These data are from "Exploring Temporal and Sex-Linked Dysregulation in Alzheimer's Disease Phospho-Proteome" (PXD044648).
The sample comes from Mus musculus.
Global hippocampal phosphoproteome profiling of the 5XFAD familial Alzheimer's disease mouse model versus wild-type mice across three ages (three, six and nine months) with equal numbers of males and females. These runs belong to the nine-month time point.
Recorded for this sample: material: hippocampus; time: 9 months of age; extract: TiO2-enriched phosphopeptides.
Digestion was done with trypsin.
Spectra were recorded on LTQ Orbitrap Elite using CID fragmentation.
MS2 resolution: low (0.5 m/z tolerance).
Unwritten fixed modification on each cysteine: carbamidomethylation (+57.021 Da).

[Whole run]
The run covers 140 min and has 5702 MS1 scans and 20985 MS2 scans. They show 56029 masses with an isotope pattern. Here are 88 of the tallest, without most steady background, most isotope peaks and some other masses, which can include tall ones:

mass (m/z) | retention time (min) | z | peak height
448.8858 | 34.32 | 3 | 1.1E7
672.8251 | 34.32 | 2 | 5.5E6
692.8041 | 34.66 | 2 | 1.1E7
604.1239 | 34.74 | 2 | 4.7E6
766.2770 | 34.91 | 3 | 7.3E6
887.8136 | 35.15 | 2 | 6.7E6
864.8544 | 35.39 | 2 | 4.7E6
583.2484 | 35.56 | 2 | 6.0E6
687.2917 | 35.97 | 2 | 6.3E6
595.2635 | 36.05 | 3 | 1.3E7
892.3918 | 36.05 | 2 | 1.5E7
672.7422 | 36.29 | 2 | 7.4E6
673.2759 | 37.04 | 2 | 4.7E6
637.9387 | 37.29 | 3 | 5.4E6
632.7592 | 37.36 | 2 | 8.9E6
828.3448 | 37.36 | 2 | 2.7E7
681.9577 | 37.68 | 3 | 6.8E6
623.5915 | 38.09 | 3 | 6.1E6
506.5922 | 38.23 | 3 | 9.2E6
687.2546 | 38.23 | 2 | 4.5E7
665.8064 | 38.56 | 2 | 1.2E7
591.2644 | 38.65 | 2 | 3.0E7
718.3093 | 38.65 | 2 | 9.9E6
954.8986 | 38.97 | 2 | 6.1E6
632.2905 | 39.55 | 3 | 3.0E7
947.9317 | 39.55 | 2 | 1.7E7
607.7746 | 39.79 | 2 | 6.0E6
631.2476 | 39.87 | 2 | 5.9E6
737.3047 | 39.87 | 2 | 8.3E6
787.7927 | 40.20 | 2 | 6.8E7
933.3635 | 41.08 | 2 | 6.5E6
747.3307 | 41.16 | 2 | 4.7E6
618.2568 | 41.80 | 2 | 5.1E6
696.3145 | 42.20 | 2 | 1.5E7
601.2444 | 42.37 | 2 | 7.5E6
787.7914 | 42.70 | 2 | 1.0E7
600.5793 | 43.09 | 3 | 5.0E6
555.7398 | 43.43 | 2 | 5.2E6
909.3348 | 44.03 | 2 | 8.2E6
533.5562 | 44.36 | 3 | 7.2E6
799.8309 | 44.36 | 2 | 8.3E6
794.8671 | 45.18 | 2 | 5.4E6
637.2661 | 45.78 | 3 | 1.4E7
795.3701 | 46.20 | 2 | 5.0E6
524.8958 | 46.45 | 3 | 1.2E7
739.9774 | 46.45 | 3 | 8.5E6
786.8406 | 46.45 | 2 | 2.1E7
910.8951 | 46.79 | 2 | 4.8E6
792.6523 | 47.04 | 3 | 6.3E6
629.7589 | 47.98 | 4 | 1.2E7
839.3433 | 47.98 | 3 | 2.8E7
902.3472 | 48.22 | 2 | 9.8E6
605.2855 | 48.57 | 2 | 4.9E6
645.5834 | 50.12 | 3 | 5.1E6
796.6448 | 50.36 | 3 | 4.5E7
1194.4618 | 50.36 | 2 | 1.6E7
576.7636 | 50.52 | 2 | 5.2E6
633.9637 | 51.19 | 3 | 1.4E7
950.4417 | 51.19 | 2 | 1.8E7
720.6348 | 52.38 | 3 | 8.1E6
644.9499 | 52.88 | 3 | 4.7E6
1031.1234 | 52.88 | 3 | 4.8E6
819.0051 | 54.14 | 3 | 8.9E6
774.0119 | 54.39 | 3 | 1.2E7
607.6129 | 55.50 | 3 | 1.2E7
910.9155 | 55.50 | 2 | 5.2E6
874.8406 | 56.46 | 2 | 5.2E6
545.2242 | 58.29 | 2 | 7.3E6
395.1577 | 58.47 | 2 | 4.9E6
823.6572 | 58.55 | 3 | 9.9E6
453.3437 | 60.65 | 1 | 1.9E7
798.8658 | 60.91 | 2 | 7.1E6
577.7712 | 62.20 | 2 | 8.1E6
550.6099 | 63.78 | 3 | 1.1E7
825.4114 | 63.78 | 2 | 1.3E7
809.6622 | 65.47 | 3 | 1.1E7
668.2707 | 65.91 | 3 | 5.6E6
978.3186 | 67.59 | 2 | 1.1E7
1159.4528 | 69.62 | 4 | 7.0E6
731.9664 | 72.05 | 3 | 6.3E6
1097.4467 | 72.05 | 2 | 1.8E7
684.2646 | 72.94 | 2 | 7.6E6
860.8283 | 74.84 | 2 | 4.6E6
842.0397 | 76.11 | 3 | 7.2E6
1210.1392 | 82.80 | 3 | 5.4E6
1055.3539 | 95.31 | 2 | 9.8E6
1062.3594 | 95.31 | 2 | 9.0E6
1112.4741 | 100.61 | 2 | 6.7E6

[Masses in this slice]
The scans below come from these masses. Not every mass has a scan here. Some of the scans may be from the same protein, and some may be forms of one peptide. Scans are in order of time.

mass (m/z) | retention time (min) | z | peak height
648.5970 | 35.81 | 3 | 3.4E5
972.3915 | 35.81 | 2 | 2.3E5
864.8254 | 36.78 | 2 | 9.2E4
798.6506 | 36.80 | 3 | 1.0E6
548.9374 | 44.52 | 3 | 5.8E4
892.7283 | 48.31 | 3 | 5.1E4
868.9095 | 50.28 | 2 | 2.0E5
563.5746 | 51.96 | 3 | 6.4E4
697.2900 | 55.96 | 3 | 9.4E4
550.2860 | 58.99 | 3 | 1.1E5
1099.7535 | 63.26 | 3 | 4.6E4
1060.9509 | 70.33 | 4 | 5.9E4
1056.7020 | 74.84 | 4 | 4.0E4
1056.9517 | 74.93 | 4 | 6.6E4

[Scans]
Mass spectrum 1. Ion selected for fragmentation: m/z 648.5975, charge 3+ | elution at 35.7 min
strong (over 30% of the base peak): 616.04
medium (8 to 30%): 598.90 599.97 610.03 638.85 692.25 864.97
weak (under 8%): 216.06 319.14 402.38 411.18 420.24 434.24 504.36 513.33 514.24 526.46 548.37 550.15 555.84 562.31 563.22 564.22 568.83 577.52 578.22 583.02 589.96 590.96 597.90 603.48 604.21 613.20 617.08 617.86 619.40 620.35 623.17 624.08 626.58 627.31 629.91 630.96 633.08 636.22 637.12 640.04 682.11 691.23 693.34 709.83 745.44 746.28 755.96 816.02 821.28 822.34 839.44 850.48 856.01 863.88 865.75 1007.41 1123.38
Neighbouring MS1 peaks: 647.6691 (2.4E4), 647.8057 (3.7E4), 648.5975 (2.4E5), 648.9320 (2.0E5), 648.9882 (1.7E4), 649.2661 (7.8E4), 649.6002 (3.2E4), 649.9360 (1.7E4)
Candidate: SKPAAADS[Phospho]EGEEEEDTAK
Reliability: very high, 98%
Alternatives: none
Labelled peaks: y4 = 434.24, y5 = 563.22, y6 = 692.25, y7 = 821.28, y9²⁺ = 504.36, y12²⁺ = 709.83, y13²⁺ = 745.44, y16²⁺ = 864.97, b11²⁺ = 562.31, b13²⁺ = 691.23, y11-H3PO4²⁺ = 603.48, b9-H3PO4 = 839.44, b9-H3PO4²⁺ = 420.24, b11-H3PO4²⁺ = 513.33, b12-H2O²⁺ = 617.86, p-H3PO4³⁺ = 616.04, y5 iso1 = 564.22, y6 iso1 = 693.34, y7 iso1 = 822.34

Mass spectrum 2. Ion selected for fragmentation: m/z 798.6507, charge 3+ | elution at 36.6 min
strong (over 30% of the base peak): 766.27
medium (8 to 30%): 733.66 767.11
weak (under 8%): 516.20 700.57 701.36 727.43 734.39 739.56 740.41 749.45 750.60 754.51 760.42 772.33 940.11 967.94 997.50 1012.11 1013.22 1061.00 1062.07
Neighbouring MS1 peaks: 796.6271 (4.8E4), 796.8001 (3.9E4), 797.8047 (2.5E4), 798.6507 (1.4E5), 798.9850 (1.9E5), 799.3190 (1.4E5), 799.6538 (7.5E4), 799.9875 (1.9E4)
Candidate: no reliable match

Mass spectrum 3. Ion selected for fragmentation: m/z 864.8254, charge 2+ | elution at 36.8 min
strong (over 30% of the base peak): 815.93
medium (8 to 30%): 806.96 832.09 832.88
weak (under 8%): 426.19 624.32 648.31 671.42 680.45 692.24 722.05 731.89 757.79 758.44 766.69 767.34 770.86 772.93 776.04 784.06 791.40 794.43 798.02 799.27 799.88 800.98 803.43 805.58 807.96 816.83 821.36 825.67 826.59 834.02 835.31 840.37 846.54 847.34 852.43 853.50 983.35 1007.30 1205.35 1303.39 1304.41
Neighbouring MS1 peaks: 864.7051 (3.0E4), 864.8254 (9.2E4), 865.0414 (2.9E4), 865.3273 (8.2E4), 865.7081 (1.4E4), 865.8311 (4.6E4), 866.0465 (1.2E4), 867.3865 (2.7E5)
Candidate: PAAADS[Phospho]EGEEEEDTAK
Reliability: high, 90%
Alternatives: none
Labelled peaks: y9 = 1007.30, y11 = 1303.39, b5 = 426.19, b7 = 722.05, y11-H3PO4 = 1205.35, y15-H3PO4²⁺ = 767.34, b7-H3PO4 = 624.32, p-H3PO4²⁺ = 815.93, y11 iso1 = 1304.41

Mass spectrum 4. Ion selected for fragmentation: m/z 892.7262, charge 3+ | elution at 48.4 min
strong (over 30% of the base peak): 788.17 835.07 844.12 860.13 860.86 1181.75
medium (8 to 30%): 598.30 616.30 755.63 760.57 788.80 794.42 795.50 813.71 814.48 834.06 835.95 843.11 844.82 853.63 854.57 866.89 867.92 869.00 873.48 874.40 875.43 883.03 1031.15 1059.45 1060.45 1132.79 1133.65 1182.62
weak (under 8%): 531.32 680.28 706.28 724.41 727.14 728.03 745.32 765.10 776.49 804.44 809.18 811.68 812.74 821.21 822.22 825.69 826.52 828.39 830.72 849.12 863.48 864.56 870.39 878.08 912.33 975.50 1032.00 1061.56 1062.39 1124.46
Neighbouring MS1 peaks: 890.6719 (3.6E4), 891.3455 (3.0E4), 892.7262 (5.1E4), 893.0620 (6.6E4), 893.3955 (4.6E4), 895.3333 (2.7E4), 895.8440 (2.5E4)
Candidate: GEGAPGEEGKPDVQS[Phospho]VGEQEPTEAAK
Reliability: high, 90%
Alternatives: none
Labelled peaks: y6 = 616.30, y7 = 745.32, y8 = 873.48, y10 = 1059.45, y16²⁺ = 883.03, y18²⁺ = 975.50, y22²⁺ = 1181.75, y22³⁺ = 788.17, b10 = 912.33, b12 = 1124.46, b16-H3PO4²⁺ = 760.57, b17-H3PO4²⁺ = 788.80, b18-H3PO4²⁺ = 853.63, b7 or y6-H2O = 598.30, b20²⁺ or y19-H2O²⁺ = 1031.15, y22-H3PO4²⁺ or y21²⁺ = 1132.79, p-H3PO4³⁺ = 860.13, y10 iso1 = 1060.45

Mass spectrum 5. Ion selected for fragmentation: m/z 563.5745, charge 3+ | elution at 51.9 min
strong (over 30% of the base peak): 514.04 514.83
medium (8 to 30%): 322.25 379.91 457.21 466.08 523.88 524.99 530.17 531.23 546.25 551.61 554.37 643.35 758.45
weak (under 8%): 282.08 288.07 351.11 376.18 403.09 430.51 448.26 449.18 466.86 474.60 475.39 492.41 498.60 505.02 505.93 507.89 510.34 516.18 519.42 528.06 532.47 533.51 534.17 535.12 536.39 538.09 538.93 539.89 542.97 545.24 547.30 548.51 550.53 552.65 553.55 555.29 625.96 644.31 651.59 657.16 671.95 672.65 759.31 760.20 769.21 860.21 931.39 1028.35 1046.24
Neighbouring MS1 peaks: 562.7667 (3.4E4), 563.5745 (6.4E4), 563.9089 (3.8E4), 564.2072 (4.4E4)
Candidate: M[Oxidation]S[Phospho]ESLDTADPAVTGAK
Reliability: moderate, 70%
Alternatives: M[Oxidation]SES[Phospho]LDTADPAVTGAK, very low, 25%
Labelled peaks, taking the likeliest candidate: y7 = 643.35, y7²⁺ = 322.25, y8 = 758.45, y8²⁺ = 379.91, b7 = 860.21, b8 = 931.39, b9 = 1046.24, y10²⁺ or b8²⁺ = 466.08, y6 or b5-H3PO4 = 546.25

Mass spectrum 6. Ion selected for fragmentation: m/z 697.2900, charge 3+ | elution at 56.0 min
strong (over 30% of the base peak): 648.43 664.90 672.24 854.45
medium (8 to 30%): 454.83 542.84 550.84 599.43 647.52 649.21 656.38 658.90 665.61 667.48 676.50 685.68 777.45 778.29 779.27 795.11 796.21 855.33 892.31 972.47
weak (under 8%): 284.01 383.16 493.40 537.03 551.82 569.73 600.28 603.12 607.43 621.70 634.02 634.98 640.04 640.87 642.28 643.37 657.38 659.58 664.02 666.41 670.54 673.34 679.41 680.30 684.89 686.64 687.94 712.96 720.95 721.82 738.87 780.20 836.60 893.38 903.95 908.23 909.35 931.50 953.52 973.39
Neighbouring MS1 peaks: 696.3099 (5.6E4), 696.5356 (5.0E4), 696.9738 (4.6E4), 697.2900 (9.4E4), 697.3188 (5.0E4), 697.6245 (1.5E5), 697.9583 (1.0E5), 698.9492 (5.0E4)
Candidate: no peptide assigned

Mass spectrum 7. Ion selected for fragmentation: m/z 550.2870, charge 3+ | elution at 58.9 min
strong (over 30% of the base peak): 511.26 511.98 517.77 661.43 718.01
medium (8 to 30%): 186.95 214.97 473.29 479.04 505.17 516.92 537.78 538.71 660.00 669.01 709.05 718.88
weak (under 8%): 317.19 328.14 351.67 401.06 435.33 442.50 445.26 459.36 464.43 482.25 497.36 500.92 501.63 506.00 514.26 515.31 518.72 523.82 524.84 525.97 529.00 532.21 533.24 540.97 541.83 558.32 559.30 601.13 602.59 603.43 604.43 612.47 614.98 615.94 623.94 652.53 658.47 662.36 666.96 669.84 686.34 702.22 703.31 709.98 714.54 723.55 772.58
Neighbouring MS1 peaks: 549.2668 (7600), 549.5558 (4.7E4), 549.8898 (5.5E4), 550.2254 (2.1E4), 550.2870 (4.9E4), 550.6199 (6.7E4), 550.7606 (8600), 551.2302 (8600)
Candidate: DVINRS[Phospho]PTQLQLGK
Reliability: high, 90%
Alternatives: DVINRSPT[Phospho]QLQLGK, very low, 5%
Labelled peaks, taking the likeliest candidate: y3 = 317.19, y4 = 445.26, y5 = 558.32, y6 = 686.34, y11²⁺ = 661.43, y12²⁺ = 718.01, y12³⁺ = 479.04, y13³⁺ = 511.98, b2 = 214.97, b3 = 328.14, y12-H3PO4²⁺ = 669.01, y12-H2O²⁺ = 709.05, b9-H3PO4²⁺ = 497.36, b8-H2O²⁺ or y12-H2O³⁺ = 473.29, p-H3PO4³⁺ = 517.77, y5 iso1 = 559.30

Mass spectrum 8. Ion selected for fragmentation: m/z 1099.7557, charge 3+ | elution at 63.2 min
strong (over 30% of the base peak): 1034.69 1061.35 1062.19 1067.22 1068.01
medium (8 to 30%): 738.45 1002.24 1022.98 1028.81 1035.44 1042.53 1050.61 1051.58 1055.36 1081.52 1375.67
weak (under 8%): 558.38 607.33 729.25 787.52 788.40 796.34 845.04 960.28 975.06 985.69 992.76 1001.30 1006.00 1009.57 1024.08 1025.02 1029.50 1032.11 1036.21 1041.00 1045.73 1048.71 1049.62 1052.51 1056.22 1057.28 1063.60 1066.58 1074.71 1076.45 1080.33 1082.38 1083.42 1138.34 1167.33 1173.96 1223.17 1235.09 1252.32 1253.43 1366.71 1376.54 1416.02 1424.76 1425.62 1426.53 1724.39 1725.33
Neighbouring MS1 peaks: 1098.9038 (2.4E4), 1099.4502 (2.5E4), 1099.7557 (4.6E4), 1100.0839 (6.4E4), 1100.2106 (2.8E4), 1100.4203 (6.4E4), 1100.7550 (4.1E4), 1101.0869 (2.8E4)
Candidate: GPAGS[Phospho]PCEEGDDVEEDGTSDLRDEAS[Phospho]SVTR
Reliability: very low, 35%
Alternatives: GPAGS[Phospho]PCEEGDDVEEDGTSDLRDEASS[Phospho]VTR, very low, 35%; GPAGS[Phospho]PCEEGDDVEEDGTSDLRDEASSVT[Phospho]R, very low, 15%
Labelled peaks, taking the likeliest candidate: y14²⁺ = 787.52, y15²⁺ = 845.04, y25²⁺ = 1424.76, b12 = 1252.32, b23²⁺ = 1235.09, y10-H3PO4²⁺ = 558.38, y19-H3PO4²⁺ = 1032.11, y25-H3PO4²⁺ = 1375.67, b21-H3PO4²⁺ = 1050.61, y14-H3PO4²⁺ or b8-H3PO4 = 738.45, y28-H2O³⁺ or b20²⁺ = 1042.53, p-H3PO4³⁺ = 1067.22

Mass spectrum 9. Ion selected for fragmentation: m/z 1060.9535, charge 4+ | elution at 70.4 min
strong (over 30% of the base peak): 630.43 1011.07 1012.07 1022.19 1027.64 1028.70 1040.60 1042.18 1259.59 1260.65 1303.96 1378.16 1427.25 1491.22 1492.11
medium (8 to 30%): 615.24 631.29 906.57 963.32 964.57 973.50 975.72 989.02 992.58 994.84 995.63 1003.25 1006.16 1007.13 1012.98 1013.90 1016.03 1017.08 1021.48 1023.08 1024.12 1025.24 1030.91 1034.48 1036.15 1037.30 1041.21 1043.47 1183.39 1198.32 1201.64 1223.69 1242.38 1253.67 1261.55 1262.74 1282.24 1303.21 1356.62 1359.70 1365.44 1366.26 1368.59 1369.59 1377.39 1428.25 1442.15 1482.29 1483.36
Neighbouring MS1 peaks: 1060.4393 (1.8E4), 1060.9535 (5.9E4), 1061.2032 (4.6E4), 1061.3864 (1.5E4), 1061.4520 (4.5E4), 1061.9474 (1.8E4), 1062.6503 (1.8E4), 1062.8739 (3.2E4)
Candidate: YGTELNQGDM[Oxidation]KPPS[Phospho]YDSDEGNETEVQPQQNSQLMWK as its M+1 isotope
Reliability: very low, 30%
Alternatives: YGTELNQGDM[Oxidation]KPPSYDS[Phospho]DEGNETEVQPQQNSQLMWK as its M+1 isotope, very low, 30%; YGT[Phospho]ELNQGDM[Oxidation]KPPSYDSDEGNETEVQPQQNSQLMWK as its M+1 isotope, very low, 10%; YGTELNQGDM[Oxidation]KPPSYDSDEGNET[Phospho]EVQPQQNSQLMWK as its M+1 isotope, very low, 10%
Labelled peaks, taking the likeliest candidate: y7 = 906.57, y8 = 1034.48, y10 = 1259.59, y10²⁺ = 630.43, b21²⁺ = 1198.32, b22²⁺ = 1262.74, b25²⁺ = 1427.25, b26²⁺ = 1491.22, b23-H2O²⁺ = 1303.96, b26-H3PO4²⁺ = 1442.15, b26-H2O²⁺ = 1482.29, b11 or b22-H2O²⁺ = 1253.67, y10 iso1 = 1260.65

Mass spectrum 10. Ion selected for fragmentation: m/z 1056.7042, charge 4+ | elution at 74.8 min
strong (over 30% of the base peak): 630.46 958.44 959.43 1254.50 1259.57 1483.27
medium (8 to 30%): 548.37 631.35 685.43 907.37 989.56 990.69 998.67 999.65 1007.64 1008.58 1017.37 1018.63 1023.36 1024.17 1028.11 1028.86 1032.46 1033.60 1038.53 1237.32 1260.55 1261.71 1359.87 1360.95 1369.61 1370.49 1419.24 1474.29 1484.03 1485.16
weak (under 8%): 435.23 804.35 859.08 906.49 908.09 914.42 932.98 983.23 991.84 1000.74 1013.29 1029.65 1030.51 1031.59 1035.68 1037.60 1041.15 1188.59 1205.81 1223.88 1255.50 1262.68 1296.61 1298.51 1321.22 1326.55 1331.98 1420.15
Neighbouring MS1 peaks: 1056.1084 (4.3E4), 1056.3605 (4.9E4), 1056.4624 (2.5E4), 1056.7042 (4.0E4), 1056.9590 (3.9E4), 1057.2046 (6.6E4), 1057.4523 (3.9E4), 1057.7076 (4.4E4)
Candidate: YGTELNQGDMKPPS[Phospho]YDSDEGNETEVQPQQNSQLMWK
Reliability: very low, 25%
Alternatives: YGTELNQGDMKPPSY[Phospho]DSDEGNETEVQPQQNSQLMWK, very low, 25%; YGTELNQGDMKPPSYDS[Phospho]DEGNETEVQPQQNSQLMWK, very low, 20%; Y[Phospho]GTELNQGDMKPPSYDSDEGNETEVQPQQNSQLMWK, very low, 5%
Labelled peaks, taking the likeliest candidate: y7 = 906.49, y10 = 1259.57, y10²⁺ = 630.46, y14²⁺ = 859.08, b11 = 1237.32, b22²⁺ = 1254.50, b25²⁺ = 1419.24, b26²⁺ = 1483.27, b22-H3PO4²⁺ = 1205.81, b26-H2O²⁺ = 1474.29, b24²⁺ or y11-H2O = 1369.61, p-H3PO4⁴⁺ = 1032.46, y10 iso1 = 1260.55

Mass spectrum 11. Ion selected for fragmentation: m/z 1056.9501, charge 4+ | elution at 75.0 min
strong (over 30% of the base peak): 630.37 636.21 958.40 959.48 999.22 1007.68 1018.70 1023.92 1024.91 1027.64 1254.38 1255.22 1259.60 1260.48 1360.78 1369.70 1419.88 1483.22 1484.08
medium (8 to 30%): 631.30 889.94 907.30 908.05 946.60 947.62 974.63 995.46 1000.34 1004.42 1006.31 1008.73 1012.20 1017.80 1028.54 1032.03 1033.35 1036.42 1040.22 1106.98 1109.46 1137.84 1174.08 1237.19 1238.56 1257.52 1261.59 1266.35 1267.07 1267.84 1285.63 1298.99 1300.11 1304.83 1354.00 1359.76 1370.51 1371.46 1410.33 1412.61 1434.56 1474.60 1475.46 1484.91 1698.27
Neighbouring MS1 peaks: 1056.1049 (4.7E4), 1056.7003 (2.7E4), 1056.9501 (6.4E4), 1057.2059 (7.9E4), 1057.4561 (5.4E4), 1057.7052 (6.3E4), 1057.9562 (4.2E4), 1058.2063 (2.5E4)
Candidate: YGTELNQGDMKPPSY[Phospho]DSDEGNETEVQPQQNSQLMWK as its M+1 isotope
Reliability: very low, 30%
Alternatives: YGTELNQGDMKPPS[Phospho]YDSDEGNETEVQPQQNSQLMWK as its M+1 isotope, very low, 15%; YGTELNQGDMKPPSYDS[Phospho]DEGNETEVQPQQN[Deamidated]SQLMWK, very low, 10%; YGTELNQGDMKPPSYDS[Phospho]DEGNETEVQPQQNSQLMWK as its M+1 isotope, very low, 10%
Labelled peaks, taking the likeliest candidate: y10 = 1259.60, y10²⁺ = 630.37, y22²⁺ = 1354.00, b10 = 1109.46, b18²⁺ = 1040.22, b22²⁺ = 1254.38, b24²⁺ = 1369.70, b26²⁺ = 1483.22, y10 iso1 = 1260.48

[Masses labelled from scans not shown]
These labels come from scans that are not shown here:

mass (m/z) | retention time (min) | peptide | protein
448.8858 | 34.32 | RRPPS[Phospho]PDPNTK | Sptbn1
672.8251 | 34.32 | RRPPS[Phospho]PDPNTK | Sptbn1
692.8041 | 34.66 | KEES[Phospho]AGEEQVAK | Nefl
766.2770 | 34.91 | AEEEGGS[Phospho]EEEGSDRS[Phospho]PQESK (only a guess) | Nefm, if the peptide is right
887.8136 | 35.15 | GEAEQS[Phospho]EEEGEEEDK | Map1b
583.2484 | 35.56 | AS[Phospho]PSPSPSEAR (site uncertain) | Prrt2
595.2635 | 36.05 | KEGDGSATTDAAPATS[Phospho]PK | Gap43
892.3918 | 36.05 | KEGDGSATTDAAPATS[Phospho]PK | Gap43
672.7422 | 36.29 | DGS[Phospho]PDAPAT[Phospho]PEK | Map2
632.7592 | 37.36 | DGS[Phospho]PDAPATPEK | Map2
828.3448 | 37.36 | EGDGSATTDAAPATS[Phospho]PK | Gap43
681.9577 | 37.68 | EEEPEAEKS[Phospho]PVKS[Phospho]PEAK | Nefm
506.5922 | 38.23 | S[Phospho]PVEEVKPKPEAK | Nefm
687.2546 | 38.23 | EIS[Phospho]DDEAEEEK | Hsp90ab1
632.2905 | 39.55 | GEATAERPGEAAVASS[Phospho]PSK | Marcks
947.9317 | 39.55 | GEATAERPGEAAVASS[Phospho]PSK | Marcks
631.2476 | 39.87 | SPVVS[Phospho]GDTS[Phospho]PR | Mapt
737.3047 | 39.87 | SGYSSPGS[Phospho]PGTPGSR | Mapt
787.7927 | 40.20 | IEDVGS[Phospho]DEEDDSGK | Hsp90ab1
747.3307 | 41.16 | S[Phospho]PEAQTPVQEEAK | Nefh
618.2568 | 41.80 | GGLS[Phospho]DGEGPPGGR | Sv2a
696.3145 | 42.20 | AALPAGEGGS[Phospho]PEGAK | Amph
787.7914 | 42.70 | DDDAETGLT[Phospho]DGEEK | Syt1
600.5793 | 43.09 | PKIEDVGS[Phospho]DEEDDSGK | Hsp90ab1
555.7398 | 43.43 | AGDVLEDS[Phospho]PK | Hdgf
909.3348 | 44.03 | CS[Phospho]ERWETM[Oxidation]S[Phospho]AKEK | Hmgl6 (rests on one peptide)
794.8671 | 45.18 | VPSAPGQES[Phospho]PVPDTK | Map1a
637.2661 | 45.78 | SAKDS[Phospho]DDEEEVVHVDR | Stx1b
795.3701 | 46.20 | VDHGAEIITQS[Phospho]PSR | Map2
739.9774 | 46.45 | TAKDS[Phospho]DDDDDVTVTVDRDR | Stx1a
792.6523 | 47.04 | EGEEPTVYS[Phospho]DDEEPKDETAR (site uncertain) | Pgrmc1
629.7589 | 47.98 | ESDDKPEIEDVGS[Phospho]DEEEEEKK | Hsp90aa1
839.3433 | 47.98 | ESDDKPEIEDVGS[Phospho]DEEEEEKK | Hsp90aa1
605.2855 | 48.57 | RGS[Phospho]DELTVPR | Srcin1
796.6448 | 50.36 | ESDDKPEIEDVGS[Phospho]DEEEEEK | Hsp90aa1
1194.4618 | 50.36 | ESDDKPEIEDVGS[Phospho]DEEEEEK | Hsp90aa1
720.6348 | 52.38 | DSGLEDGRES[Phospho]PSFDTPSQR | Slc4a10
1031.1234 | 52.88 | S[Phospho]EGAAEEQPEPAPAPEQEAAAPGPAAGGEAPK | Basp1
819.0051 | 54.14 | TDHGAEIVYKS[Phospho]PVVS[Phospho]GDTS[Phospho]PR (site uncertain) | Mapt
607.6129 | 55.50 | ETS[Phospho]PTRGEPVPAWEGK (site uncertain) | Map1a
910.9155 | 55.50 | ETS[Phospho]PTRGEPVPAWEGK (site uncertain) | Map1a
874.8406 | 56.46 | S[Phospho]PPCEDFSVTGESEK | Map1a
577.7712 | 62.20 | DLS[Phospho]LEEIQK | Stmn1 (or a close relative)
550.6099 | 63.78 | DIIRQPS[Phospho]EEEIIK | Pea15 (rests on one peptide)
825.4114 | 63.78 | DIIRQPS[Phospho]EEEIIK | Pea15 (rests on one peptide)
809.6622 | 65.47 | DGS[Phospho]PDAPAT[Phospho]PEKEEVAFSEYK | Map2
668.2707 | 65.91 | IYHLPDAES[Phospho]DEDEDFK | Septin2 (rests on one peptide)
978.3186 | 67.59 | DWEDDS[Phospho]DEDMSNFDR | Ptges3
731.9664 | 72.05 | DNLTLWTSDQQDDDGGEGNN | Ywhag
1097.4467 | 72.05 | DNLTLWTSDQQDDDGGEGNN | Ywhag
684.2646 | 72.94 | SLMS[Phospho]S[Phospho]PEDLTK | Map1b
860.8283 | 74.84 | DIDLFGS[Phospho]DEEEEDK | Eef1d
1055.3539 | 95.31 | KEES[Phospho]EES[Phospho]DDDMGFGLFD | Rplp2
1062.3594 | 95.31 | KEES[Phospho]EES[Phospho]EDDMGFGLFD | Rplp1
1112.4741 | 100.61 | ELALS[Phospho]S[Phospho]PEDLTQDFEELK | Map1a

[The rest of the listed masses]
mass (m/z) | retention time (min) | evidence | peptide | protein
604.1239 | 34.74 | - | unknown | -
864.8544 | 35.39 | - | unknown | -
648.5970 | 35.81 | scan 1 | SKPAAADS[Phospho]EGEEEEDTAK | Abcf1
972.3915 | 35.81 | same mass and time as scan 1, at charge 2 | SKPAAADS[Phospho]EGEEEEDTAK | Abcf1
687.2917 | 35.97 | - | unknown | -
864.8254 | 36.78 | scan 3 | PAAADS[Phospho]EGEEEEDTAK | Abcf1
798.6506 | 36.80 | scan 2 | unknown | -
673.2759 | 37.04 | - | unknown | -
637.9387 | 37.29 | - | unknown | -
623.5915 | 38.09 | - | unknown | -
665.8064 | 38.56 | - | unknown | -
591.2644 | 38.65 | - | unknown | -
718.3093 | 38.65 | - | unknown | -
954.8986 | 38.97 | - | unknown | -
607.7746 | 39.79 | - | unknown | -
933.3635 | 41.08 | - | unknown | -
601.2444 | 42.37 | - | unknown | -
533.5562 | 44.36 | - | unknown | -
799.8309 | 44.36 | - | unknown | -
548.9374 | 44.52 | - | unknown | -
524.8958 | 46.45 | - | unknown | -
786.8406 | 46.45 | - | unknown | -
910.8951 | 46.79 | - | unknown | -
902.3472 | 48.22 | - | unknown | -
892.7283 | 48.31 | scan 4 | GEGAPGEEGKPDVQS[Phospho]VGEQEPTEAAK | Zc3h18
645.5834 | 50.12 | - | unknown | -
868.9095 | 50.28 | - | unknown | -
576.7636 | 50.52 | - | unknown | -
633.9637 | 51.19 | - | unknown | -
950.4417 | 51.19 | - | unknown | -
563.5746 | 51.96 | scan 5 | M[Oxidation]S[Phospho]ESLDTADPAVTGAK (site uncertain) | Rab3a
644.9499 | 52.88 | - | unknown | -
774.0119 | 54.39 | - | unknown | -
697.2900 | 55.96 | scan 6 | unknown | -
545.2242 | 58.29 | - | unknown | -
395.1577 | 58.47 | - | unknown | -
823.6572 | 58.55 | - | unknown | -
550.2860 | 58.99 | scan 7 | DVINRS[Phospho]PTQLQLGK (site uncertain) | Arhgap32
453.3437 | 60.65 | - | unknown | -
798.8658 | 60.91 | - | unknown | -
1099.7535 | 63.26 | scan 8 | GPAGS[Phospho]PCEEGDDVEEDGTSDLRDEAS[Phospho]SVTR (site uncertain) | Zc3h18
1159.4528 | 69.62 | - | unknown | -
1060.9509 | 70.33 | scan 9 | YGTELNQGDM[Oxidation]KPPS[Phospho]YDSDEGNETEVQPQQNSQLMWK as its M+1 isotope (only a guess) | Strn, if the peptide is right
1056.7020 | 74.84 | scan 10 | YGTELNQGDMKPPS[Phospho]YDSDEGNETEVQPQQNSQLMWK (only a guess) | Strn, if the peptide is right
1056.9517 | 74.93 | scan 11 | YGTELNQGDMKPPSY[Phospho]DSDEGNETEVQPQQNSQLMWK as its M+1 isotope (only a guess) | Strn, if the peptide is right
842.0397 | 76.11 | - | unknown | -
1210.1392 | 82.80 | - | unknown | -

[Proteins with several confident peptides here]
- Scans 1 and 3: 2 peptides of ATP-binding cassette sub-family F member 1 (Abcf1, Q5RL55). These scans cover residues 187-204 of its 836 residues.
- Scans 4 and 8: 2 peptides of Zinc finger CCCH domain-containing protein 18 (Zc3h18, Q0P678). These scans cover residues 88-117 and 155-180 of its 948 residues.